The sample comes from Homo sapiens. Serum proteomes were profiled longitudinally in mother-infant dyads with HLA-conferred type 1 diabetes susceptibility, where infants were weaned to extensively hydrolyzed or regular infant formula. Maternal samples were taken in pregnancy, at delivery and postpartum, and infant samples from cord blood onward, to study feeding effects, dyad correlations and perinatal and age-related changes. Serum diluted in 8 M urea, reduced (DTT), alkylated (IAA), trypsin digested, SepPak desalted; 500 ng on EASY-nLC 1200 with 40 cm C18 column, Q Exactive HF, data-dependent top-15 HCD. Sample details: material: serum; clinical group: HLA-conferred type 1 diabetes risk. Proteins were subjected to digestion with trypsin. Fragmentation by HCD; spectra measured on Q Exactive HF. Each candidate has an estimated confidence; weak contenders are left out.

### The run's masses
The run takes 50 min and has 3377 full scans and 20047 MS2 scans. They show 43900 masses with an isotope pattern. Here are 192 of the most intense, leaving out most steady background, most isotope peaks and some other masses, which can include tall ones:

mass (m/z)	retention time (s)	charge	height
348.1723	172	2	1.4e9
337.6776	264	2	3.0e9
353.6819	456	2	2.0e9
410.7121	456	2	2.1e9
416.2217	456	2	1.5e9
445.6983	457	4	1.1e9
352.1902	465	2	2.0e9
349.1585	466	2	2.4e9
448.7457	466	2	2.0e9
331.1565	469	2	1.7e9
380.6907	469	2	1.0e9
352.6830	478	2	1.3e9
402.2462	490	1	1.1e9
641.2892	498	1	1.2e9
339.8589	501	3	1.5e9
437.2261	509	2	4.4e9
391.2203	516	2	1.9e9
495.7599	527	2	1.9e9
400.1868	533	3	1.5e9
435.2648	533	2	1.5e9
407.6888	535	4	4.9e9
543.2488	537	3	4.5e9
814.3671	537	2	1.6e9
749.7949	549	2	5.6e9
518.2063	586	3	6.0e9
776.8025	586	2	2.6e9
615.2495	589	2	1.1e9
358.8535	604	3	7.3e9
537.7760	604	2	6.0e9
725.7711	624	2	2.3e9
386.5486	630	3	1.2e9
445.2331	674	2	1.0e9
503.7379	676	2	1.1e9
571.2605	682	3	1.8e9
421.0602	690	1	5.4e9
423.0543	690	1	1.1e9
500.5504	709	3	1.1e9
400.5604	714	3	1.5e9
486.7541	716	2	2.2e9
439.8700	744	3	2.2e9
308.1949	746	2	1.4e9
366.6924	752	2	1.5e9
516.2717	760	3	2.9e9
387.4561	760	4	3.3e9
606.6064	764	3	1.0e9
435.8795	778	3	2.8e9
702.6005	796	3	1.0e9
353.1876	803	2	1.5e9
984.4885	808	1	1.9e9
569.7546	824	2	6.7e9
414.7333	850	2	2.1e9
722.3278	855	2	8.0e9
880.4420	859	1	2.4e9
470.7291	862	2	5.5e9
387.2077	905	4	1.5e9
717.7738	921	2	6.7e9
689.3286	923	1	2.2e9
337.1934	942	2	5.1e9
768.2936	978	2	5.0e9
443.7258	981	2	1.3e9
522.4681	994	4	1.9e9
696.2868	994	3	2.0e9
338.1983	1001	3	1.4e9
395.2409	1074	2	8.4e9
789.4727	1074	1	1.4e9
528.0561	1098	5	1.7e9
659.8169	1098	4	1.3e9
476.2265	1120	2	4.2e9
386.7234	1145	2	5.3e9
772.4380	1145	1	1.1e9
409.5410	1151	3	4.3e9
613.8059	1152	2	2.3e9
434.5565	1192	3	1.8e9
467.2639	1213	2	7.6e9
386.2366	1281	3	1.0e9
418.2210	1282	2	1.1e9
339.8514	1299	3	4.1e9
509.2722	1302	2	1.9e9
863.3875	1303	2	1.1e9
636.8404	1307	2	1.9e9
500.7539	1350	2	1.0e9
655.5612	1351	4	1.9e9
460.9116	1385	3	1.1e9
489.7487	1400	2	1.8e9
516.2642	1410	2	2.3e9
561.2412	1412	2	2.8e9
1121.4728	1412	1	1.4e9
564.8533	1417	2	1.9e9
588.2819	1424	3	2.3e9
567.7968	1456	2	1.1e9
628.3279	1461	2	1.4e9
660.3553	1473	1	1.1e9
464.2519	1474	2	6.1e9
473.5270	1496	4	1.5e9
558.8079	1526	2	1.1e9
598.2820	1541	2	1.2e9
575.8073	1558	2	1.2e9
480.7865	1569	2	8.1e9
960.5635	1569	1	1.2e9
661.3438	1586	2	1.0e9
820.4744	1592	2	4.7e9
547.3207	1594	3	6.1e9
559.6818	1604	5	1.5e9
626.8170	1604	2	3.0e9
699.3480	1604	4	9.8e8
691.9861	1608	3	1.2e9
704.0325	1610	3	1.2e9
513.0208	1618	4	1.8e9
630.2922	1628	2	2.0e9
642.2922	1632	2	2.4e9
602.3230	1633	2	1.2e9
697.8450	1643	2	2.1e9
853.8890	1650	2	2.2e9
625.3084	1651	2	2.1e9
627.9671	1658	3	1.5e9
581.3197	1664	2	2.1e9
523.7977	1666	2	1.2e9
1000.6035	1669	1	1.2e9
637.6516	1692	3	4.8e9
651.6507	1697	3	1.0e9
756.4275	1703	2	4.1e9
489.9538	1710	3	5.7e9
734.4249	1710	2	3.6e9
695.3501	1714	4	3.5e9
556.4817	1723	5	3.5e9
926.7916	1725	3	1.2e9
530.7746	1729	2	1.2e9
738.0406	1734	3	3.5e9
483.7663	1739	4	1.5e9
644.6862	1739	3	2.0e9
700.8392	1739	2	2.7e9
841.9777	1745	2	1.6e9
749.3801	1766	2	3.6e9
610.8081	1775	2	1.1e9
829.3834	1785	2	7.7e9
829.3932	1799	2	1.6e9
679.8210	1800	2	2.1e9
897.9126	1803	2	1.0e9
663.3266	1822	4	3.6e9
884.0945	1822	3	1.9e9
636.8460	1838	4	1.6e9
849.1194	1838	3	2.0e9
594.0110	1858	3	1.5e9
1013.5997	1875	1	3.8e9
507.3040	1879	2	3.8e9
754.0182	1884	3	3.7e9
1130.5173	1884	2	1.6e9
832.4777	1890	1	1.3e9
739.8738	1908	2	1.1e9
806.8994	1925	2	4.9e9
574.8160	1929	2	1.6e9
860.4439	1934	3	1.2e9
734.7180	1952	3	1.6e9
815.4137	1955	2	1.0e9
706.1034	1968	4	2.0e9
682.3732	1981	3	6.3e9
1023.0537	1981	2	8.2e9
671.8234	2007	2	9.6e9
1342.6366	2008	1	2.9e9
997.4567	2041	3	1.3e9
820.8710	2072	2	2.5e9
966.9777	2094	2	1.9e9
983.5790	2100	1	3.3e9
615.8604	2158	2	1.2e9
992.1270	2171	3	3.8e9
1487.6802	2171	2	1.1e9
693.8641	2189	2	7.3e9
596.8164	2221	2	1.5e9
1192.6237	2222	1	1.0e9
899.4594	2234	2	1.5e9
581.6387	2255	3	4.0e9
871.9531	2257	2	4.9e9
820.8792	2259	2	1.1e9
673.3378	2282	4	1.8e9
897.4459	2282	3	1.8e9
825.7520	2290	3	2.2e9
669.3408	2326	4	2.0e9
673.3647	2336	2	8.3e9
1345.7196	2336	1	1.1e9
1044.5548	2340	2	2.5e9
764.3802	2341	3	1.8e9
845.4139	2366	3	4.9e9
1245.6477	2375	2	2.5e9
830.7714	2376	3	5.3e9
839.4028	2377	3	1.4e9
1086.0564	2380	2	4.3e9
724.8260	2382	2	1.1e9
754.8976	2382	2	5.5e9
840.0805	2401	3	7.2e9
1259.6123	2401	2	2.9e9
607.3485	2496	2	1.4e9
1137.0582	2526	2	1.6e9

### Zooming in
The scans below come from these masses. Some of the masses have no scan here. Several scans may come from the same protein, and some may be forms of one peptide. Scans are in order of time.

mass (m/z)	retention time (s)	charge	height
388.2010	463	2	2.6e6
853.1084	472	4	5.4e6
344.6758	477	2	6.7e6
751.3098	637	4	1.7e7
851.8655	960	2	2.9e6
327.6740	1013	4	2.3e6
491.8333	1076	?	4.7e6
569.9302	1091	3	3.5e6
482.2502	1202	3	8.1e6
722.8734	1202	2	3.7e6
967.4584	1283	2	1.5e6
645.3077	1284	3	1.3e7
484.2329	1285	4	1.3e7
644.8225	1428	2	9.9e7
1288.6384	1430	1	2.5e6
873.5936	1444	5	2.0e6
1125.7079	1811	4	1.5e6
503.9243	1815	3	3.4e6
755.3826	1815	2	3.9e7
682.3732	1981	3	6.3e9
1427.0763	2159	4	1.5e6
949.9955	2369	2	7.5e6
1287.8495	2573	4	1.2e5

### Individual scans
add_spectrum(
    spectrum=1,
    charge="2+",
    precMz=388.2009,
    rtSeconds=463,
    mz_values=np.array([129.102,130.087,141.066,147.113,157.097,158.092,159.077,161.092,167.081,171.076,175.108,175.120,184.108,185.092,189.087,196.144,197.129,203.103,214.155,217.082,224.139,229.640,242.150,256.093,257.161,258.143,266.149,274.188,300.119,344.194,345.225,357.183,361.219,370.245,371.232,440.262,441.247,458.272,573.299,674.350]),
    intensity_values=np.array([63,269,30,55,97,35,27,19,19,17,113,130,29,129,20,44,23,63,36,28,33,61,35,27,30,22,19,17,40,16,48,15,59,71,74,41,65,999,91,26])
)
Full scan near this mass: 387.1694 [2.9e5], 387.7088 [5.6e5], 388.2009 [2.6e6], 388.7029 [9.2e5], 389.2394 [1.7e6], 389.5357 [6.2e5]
Peptide matches:
#1 TSEPSVR, probability 0.45
#2 TSESPVR, probability 0.25
#3 something else, probability 0.30
The peaks leave doubt about the order of one residue pair.
Assigned peaks, taking the likeliest candidate: 157.097 int(PS-CO) | 158.092 y1-NH3+ | 161.092 a2+ | 167.081 int(PS-H2O) | 171.076 b2-H2O+ | 175.120 y1+ | 185.092 int(PS) | 189.087 b2+ | 217.082 int(SE) | 229.640 y4++ | 257.161 y2-NH3+ | 274.188 y2+ | 300.119 b3-H2O+ | 344.194 y3-NH3+ | 361.219 y3+ | 440.262 y4-H2O+ | 441.247 y4-NH3+ | 458.272 y4+ | 674.350 y6+

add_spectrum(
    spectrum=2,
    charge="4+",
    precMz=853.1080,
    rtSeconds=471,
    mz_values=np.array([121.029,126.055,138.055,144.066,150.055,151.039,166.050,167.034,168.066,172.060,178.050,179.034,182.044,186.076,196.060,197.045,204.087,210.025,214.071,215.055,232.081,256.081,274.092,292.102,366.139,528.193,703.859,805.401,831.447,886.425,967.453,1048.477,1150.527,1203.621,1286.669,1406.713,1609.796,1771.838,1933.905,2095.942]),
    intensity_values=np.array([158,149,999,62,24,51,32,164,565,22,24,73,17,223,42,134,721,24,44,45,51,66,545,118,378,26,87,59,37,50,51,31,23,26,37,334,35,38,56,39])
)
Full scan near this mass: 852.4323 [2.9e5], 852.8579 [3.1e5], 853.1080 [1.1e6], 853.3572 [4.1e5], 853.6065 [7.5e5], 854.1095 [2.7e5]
Peptide matches: unidentified

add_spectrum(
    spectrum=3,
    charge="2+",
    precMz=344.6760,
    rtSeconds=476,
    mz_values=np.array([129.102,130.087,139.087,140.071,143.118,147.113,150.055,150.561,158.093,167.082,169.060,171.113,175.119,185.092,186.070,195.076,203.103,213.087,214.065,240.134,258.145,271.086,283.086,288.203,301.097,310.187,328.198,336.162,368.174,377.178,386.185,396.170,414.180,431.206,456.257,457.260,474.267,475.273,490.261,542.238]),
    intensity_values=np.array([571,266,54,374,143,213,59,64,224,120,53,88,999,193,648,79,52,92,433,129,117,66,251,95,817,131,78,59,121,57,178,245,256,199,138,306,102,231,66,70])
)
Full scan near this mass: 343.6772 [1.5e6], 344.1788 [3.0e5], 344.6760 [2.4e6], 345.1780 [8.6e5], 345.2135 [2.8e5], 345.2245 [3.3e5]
Peptide matches:
#1 T[-18.0106]GC[+57.0215]IGAK, probability 0.80
#2 something else, probability 0.20
Source protein: Large ribosomal subunit protein uL5 (RPL11, P62913), if the peptide is right
Assigned peaks: 129.102 y1-H2O+ | 130.087 y1-NH3+ | 147.113 y1+ | 258.145 y3-NH3+ | 283.086 b3-H2O+ | 301.097 b3+ | 336.162 precursor-NH3++ | 386.185 a4+ | 396.170 b4-H2O+ | 414.180 b4+ | 542.238 b6+

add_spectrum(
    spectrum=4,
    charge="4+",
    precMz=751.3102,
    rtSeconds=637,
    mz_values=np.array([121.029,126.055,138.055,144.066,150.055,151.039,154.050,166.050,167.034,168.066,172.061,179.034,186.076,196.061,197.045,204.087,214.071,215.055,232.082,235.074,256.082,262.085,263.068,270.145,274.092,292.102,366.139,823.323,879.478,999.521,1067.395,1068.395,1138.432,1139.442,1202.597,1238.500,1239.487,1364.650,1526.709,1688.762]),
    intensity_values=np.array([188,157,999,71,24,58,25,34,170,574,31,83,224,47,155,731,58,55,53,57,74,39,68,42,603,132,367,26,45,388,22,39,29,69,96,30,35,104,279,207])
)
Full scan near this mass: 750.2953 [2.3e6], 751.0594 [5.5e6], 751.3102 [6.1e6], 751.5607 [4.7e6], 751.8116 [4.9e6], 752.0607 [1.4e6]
Peptide matches: no peptide assigned

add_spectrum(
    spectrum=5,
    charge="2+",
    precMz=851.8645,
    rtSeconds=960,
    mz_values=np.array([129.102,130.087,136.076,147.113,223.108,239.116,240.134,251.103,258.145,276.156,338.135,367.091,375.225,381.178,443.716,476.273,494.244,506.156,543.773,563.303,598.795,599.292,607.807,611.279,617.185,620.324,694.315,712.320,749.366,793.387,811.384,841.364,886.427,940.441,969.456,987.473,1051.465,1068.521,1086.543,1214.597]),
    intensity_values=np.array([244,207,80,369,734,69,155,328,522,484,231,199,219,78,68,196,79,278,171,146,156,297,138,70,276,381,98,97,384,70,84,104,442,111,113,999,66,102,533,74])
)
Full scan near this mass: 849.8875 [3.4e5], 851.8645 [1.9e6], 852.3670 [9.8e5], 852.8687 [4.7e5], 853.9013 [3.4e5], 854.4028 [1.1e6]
Peptide matches:
#1 SYSC[+47.9847]QVTHEGSTVEK, probability 0.90
Source protein: Immunoglobulin lambda-1 light chain (P0DOX8) (or a close relative)
Assigned peaks: 129.102 y1-H2O+ | 130.087 y1-NH3+ | 136.076 Imm-Y | 147.113 y1+ | 223.108 a2+ | 239.116 int(TH) | 251.103 b2+ | 258.145 y2-H2O+ | 276.156 y2+ | 338.135 b3+ | 367.091 int(SC[+47.9847]Q) | 375.225 y3+ | 443.716 y8++ | 476.273 y4+ | 494.244 y9++ | 543.773 y10++ | 563.303 y5+ | 598.795 y11-H2O++ | 599.292 y11-NH3++ | 607.807 y11++ | 617.185 b5+ | 620.324 y6+ | 749.366 y7+ | 886.427 y8+ | 969.456 y9-H2O+ | 987.473 y9+ | 1068.521 y10-H2O+ | 1086.543 y10+ | 1214.597 y11+

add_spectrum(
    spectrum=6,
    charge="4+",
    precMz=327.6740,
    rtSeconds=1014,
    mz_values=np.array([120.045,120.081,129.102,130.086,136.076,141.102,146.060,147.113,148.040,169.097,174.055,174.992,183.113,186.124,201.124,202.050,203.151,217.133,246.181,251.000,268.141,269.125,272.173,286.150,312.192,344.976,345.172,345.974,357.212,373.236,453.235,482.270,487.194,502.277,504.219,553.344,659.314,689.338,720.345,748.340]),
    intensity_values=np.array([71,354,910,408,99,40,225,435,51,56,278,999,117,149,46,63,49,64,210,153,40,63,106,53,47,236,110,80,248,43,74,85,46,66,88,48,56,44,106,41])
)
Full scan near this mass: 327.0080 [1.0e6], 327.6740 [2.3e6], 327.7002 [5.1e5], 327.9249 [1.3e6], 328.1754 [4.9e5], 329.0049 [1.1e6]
Peptide matches:
#1 GKW[+31.9898]ERPFEVK, probability 0.40
#2 something else, probability 0.60
Source protein: Alpha-1-antitrypsin (SERPINA1, P01009), if the peptide is right
Assigned peaks: 120.081 Imm-F | 129.102 y1-H2O+ | 130.086 y1-NH3+ | 147.113 y1+ | 169.097 b2-NH3+ | 186.124 b2+ | 246.181 y2+ | 345.172 b5++ | 357.212 y3-H2O+ | 504.219 int(W[+31.9898]ER) | 689.338 b5+

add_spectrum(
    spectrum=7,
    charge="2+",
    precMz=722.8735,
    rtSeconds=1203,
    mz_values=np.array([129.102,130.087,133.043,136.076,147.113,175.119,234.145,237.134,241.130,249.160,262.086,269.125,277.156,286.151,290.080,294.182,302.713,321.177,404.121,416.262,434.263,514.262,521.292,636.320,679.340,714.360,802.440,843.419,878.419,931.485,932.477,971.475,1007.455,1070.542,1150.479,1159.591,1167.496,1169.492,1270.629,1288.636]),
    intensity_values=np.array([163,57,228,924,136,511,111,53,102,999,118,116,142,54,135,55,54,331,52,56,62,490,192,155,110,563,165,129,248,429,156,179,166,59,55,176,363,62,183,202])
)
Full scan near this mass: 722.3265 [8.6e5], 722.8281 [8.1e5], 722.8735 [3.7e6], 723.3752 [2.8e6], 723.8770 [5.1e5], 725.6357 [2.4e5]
Peptide matches:
#1 RELDESLQVAER, probability 0.99
Source protein: Clusterin (CLU, P10909)
Assigned peaks: 175.119 y1+ | 269.125 b2-NH3+ | 286.151 b2+ | 514.262 b4+ | 714.360 precursor-NH3++ | 802.440 y7+ | 843.419 b7+ | 931.485 y8+ | 971.475 b8+ | 1070.542 b9+ | 1159.591 y10+ | 1270.629 b11+ | 1288.636 y11+
Likely co-fragmented peptide: YIC[+57.0215]ENQDSISSK (2+, m/z 722.32): 147.113 y1+ | 234.145 y2+ | 277.156 b2+ | 321.177 y3+ | 434.263 y4+ | 521.292 y5+ | 636.320 y6+ | 878.419 y8+ | 1167.496 y10+

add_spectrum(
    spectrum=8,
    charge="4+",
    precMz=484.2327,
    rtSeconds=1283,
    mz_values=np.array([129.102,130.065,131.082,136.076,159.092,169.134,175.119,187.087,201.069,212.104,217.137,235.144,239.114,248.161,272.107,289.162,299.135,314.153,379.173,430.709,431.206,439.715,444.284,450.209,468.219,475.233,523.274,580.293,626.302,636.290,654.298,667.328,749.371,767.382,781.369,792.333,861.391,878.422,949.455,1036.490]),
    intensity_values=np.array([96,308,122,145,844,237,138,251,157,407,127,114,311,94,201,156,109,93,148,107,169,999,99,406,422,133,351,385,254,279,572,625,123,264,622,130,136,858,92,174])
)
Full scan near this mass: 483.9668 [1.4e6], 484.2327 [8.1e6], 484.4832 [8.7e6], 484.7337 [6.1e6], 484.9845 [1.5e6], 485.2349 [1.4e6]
Peptide matches:
#1 HTASAWLMSAPNSGPHNR, probability 0.99
Source protein: N-acetylmuramoyl-L-alanine amidase (PGLYRP2, Q96PD5)
Assigned peaks: 159.092 Imm-W | 175.119 y1+ | 212.104 int(PN) | 239.114 b2+ | 289.162 y2+ | 299.135 int(PNS) | 379.173 b4-H2O+ | 430.709 y8-H2O++ | 431.206 y8-NH3++ | 439.715 y8++ | 450.209 b5-H2O+ | 468.219 b5+ | 475.233 y9++ | 523.274 y4+ | 580.293 y5+ | 626.302 a6+ | 636.290 b6-H2O+ | 654.298 b6+ | 667.328 y6+ | 749.371 b7-H2O+ | 767.382 b7+ | 781.369 y7+ | 861.391 y8-NH3+ | 878.422 y8+ | 949.455 y9+ | 1036.490 y10+

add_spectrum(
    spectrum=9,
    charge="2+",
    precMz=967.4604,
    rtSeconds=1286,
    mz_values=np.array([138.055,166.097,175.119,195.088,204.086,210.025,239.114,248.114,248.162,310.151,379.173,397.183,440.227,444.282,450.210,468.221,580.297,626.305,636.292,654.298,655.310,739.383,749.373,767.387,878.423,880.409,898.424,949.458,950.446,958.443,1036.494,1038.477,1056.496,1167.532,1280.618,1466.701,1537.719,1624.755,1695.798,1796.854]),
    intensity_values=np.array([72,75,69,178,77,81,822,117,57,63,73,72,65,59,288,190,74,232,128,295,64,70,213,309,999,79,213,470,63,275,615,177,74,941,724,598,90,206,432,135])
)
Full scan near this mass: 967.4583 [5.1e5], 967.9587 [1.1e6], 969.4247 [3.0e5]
Same neutral mass as scan 8, at another charge and at about the same time. Shared peaks include that scan's b5+, b6+, b7+, y1+, y5+, y8+, y9+ and y10+.
Peptide matches:
#1 HTASAWLMSAPNSGPHNR, probability 0.99
Source protein: N-acetylmuramoyl-L-alanine amidase (PGLYRP2, Q96PD5)
Assigned peaks: 175.119 y1+ | 239.114 b2+ | 310.151 b3+ | 379.173 b4-H2O+ | 397.183 b4+ | 440.227 a5+ | 450.210 b5-H2O+ | 468.221 b5+ | 580.297 y5+ | 626.305 a6+ | 636.292 b6-H2O+ | 654.298 b6+ | 739.383 a7+ | 749.373 b7-H2O+ | 767.387 b7+ | 878.423 y8+ | 880.409 b17++ | 898.424 b8+ | 949.458 y9+ | 958.443 precursor-H2O++ | 1036.494 y10+ | 1038.477 b10-H2O+ | 1056.496 b10+ | 1167.532 y11+ | 1280.618 y12+ | 1466.701 y13+ | 1537.719 y14+ | 1624.755 y15+ | 1695.798 y16+ | 1796.854 y17+

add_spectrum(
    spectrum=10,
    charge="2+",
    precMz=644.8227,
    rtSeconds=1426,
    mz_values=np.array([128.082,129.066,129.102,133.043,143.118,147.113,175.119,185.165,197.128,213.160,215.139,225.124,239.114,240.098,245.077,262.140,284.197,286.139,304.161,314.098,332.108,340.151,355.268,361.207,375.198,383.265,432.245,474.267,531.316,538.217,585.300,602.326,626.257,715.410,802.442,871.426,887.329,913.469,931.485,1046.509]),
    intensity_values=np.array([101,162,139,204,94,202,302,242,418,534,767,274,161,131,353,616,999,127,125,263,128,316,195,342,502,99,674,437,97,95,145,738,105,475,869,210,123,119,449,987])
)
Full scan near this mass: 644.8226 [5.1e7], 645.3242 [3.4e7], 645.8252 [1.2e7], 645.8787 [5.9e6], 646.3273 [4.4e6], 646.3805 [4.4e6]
Compared with scan 7, this peptide measures about 156.10 Da lighter. The peaks in common include that scan's y1+, y7+ and y8+.
Peptide matches:
#1 ELDESLQVAER, probability 0.99
Source protein: Clusterin (CLU, P10909)
Assigned peaks: 175.119 y1+ | 215.139 a2+ | 225.124 b2-H2O+ | 245.077 int(DE) | 304.161 y2+ | 314.098 int(DES-H2O) | 332.108 int(DES) | 340.151 b3-H2O+ | 375.198 y3+ | 474.267 y4+ | 585.300 y5-NH3+ | 602.326 y5+ | 715.410 y6+ | 802.442 y7+ | 913.469 y8-H2O+ | 931.485 y8+ | 1046.509 y9+

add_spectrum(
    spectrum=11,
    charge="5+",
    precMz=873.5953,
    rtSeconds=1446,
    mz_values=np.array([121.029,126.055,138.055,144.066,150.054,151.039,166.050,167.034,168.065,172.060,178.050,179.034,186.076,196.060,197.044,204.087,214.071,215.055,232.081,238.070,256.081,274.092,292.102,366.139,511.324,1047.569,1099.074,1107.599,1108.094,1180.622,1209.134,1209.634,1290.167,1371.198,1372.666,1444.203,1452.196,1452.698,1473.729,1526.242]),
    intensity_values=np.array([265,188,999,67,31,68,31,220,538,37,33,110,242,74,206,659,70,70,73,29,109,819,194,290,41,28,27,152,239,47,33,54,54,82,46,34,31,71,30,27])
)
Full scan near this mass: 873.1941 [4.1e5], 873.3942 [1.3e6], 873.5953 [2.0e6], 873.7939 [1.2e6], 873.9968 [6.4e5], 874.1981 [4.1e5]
Peptide matches: unassigned

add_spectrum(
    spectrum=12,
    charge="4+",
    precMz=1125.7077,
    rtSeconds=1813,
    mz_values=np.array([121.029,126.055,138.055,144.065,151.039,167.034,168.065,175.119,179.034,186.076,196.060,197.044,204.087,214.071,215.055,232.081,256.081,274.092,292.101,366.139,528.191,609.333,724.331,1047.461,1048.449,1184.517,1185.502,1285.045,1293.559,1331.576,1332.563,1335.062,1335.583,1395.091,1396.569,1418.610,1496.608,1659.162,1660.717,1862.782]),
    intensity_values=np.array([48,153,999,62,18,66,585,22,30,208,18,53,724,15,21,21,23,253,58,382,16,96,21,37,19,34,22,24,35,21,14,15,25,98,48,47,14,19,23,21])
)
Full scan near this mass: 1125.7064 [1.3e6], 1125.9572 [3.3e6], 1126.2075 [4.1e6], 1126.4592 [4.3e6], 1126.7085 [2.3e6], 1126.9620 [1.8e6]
Peptide matches:
#1 SPYYN[+1913.6770]VSDEISFHC[+57.0215]YDGYTLR, probability 0.90
Source protein: Complement factor B (CFB, P00751)
Assigned peaks: 138.055 ox HexNAc fragment | 144.065 ox HexNAc fragment | 168.065 ox HexNAc-2H2O | 175.119 y1+ | 186.076 ox HexNAc-H2O | 204.087 ox HexNAc | 274.092 ox NeuAc-H2O | 292.101 ox NeuAc | 366.139 ox HexHexNAc | 528.191 ox Hex2HexNAc | 609.333 y5+ | 724.331 b6+ | 1047.461 y8+ | 1184.517 y9+ | 1293.559 Y0++ | 1331.576 y10+ | 1395.091 Y1++ | 1418.610 y11+ | 1660.717 y13+ | 1862.782 b15+

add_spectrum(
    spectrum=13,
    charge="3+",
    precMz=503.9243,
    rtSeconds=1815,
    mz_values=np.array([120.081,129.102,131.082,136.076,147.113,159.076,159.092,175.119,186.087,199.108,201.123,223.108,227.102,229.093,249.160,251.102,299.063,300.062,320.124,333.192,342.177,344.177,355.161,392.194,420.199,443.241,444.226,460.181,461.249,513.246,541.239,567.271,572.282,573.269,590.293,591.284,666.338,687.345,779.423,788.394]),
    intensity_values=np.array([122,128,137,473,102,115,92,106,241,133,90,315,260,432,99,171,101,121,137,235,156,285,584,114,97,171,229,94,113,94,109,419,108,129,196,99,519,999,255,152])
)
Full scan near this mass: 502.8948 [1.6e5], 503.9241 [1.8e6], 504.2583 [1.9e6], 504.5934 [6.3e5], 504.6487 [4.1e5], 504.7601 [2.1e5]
Peptide matches:
#1 ASSYLSLTPEQWK, probability 0.99
Source protein: Immunoglobulin lambda-1 light chain (P0DOX8) (or a close relative)
Assigned peaks: 129.102 y1-H2O+ | 131.082 a2+ | 136.076 Imm-Y | 147.113 y1+ | 159.076 b2+ | 159.092 Imm-W | 199.108 int(TP) | 201.123 int(LS) | 223.108 int(SY-CO) | 227.102 int(PE) | 251.102 int(SY) | 333.192 y2+ | 344.177 y5++ | 355.161 int(PEQ) | 443.241 y3-H2O+ | 444.226 y3-NH3+ | 461.249 y3+ | 541.239 int(PEQW) | 572.282 y4-H2O+ | 573.269 y4-NH3+ | 590.293 y4+ | 687.345 y5+ | 788.394 y6+

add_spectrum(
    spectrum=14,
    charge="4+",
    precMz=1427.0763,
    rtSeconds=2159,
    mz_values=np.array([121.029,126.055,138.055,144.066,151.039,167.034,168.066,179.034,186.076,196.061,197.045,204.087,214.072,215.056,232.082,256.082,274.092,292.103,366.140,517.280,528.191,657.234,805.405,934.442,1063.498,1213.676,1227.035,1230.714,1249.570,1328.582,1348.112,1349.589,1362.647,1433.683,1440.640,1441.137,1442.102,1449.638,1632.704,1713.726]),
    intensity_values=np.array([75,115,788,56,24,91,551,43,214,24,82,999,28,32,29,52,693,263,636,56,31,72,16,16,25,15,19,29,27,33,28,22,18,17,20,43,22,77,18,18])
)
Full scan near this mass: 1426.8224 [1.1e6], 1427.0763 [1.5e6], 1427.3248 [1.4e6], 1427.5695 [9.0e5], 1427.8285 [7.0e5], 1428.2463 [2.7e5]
Peptide matches:
#1 ELPGVC[+57.0215]NETMMALWEEC[+57.0215]KPC[+57.0215]LK, glycosylated (about 3010 Da of glycan, composition uncertain), probability 0.90
Source protein: Clusterin (CLU, P10909)
Assigned peaks: 138.055 ox HexNAc fragment | 144.066 ox HexNAc fragment | 168.066 ox HexNAc-2H2O | 186.076 ox HexNAc-H2O | 204.087 ox HexNAc | 366.140 ox HexHexNAc | 517.280 y4+ | 528.191 ox Hex2HexNAc | 805.405 y6+ | 934.442 y7+ | 1063.498 y8+ | 1227.035 y20++ | 1249.570 y9+ | 1348.112 Y0++ | 1362.647 y10+ | 1433.683 y11+ | 1449.638 Y1++ | 1632.704 b14+

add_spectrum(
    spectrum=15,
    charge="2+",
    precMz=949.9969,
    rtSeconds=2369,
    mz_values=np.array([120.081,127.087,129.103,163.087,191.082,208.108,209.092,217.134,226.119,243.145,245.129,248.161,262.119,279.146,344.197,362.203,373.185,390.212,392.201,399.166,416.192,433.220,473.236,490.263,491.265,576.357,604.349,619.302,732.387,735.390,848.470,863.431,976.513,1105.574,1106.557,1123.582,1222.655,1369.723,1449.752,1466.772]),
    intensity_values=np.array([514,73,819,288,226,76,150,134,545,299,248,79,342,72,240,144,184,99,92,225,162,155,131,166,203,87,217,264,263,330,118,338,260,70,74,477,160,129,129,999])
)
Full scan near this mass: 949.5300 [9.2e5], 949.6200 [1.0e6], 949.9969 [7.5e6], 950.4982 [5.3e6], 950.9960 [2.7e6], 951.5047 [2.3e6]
Peptide matches:
#1 FNK[+43.0058]PFVFLMIEQNTK, probability 0.80
#2 [+43.0058]-FNKPFVFLMIEQNTK, probability 0.10
These differ only in where the modification sits.
Source protein: Alpha-1-antitrypsin (SERPINA1, P01009)
Assigned peaks, taking the likeliest candidate: 120.081 Imm-F | 129.103 y1-H2O+ | 217.134 int(PF-CO) | 245.129 int(PF) | 248.161 y2+ | 262.119 b2+ | 344.197 y3-H2O+ | 362.203 y3+ | 392.201 int(FLM) | 416.192 b3-NH3+ | 433.220 b3+ | 473.236 y4-NH3+ | 490.263 y4+ | 491.265 int(PFVF) | 604.349 int(PFVFL) | 619.302 y5+ | 732.387 y6+ | 735.390 int(PFVFLM) | 863.431 y7+ | 976.513 y8+ | 1105.574 y9-H2O+ | 1106.557 y9-NH3+ | 1123.582 y9+ | 1222.655 y10+ | 1369.723 y11+ | 1449.752 y12-NH3+ | 1466.772 y12+

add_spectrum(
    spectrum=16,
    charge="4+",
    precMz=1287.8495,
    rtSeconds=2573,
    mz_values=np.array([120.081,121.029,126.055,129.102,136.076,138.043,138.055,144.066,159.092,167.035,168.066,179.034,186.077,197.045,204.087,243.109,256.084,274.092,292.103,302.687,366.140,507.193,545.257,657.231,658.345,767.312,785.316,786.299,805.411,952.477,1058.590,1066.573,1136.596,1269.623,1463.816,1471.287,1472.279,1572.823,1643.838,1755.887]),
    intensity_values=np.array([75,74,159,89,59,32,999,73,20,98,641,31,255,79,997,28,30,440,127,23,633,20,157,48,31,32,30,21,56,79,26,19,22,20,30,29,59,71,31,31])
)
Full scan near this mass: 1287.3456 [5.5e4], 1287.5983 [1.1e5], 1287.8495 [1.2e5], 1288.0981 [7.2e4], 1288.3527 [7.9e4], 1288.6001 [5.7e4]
Peptide matches:
#1 KLSSWVLLMKYLGN[+2204.7724]ATAIFFLPDEGK at M+2, probability 0.90
Source protein: Alpha-1-antitrypsin (SERPINA1, P01009)
Assigned peaks: 120.081 Imm-F | 129.102 y1-H2O+ | 136.076 Imm-Y | 138.055 ox HexNAc fragment | 144.066 ox HexNAc fragment | 159.092 Imm-W | 168.066 ox HexNAc-2H2O | 186.077 ox HexNAc-H2O | 204.087 ox HexNAc | 243.109 int(GNA) | 274.092 ox NeuAc-H2O | 292.103 ox NeuAc | 366.140 ox HexHexNAc | 545.257 y5+ | 657.231 ox HexHexNAcNeuAc | 658.345 y6+ | 805.411 y7+ | 952.477 y8+ | 1058.590 b9+ | 1136.596 y10+ | 1471.287 Y0++ | 1572.823 Y1++ | 1755.887 y16+

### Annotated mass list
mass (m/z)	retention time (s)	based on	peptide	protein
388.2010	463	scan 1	TSEPSVR (only a guess)	-
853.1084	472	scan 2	unlabelled	-
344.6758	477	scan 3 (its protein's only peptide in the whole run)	T[-18.0106]GC[+57.0215]IGAK (uncertain)	RPL11, if the peptide is right (rests on one peptide)
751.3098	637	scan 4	unlabelled	-
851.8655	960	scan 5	SYSC[+47.9847]QVTHEGSTVEK	Immunoglobulin lambda-1 light chain (P0DOX8) (or a close relative)
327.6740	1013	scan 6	GKW[+31.9898]ERPFEVK (only a guess)	SERPINA1, if the peptide is right
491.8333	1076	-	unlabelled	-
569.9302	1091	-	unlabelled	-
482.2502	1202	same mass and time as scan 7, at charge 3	RELDESLQVAER	CLU
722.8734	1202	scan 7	RELDESLQVAER	CLU
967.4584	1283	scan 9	HTASAWLMSAPNSGPHNR	PGLYRP2
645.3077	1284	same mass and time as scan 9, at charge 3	HTASAWLMSAPNSGPHNR	PGLYRP2
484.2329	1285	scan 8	HTASAWLMSAPNSGPHNR	PGLYRP2
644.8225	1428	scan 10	ELDESLQVAER	CLU
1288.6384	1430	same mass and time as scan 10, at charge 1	ELDESLQVAER	CLU
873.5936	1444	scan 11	unlabelled	-
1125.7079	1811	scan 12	SPYYN[+1913.6770]VSDEISFHC[+57.0215]YDGYTLR	CFB
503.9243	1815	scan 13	ASSYLSLTPEQWK	Immunoglobulin lambda-1 light chain (P0DOX8) (or a close relative)
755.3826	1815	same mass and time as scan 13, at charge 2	ASSYLSLTPEQWK	Immunoglobulin lambda-1 light chain (P0DOX8) (or a close relative)
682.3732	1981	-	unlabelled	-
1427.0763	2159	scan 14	ELPGVC[+57.0215]NETMMALWEEC[+57.0215]KPC[+57.0215]LK plus an N-glycan near 3010 Da; its composition is open	CLU
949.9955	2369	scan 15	FNK[+43.0058]PFVFLMIEQNTK (site uncertain)	SERPINA1
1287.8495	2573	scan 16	KLSSWVLLMKYLGN[+2204.7724]ATAIFFLPDEGK at M+2	SERPINA1

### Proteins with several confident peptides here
- Scans 5 and 13: 2 peptides of Immunoglobulin lambda-1 light chain (P0DOX8). These scans cover residues 178-190 and 194-208 of its 216 residues. Each could also come from a close relative.
- Scans 7, 10 and 14: 3 peptides of Clusterin (CLU, P10909). These scans cover residues 97-118 and 325-336 of its 449 residues.
- Scans 15 and 16: 2 peptides of Alpha-1-antitrypsin (SERPINA1, P01009). These scans cover residues 258-283 and 390-404 of its 418 residues. Scan 6 may belong here too.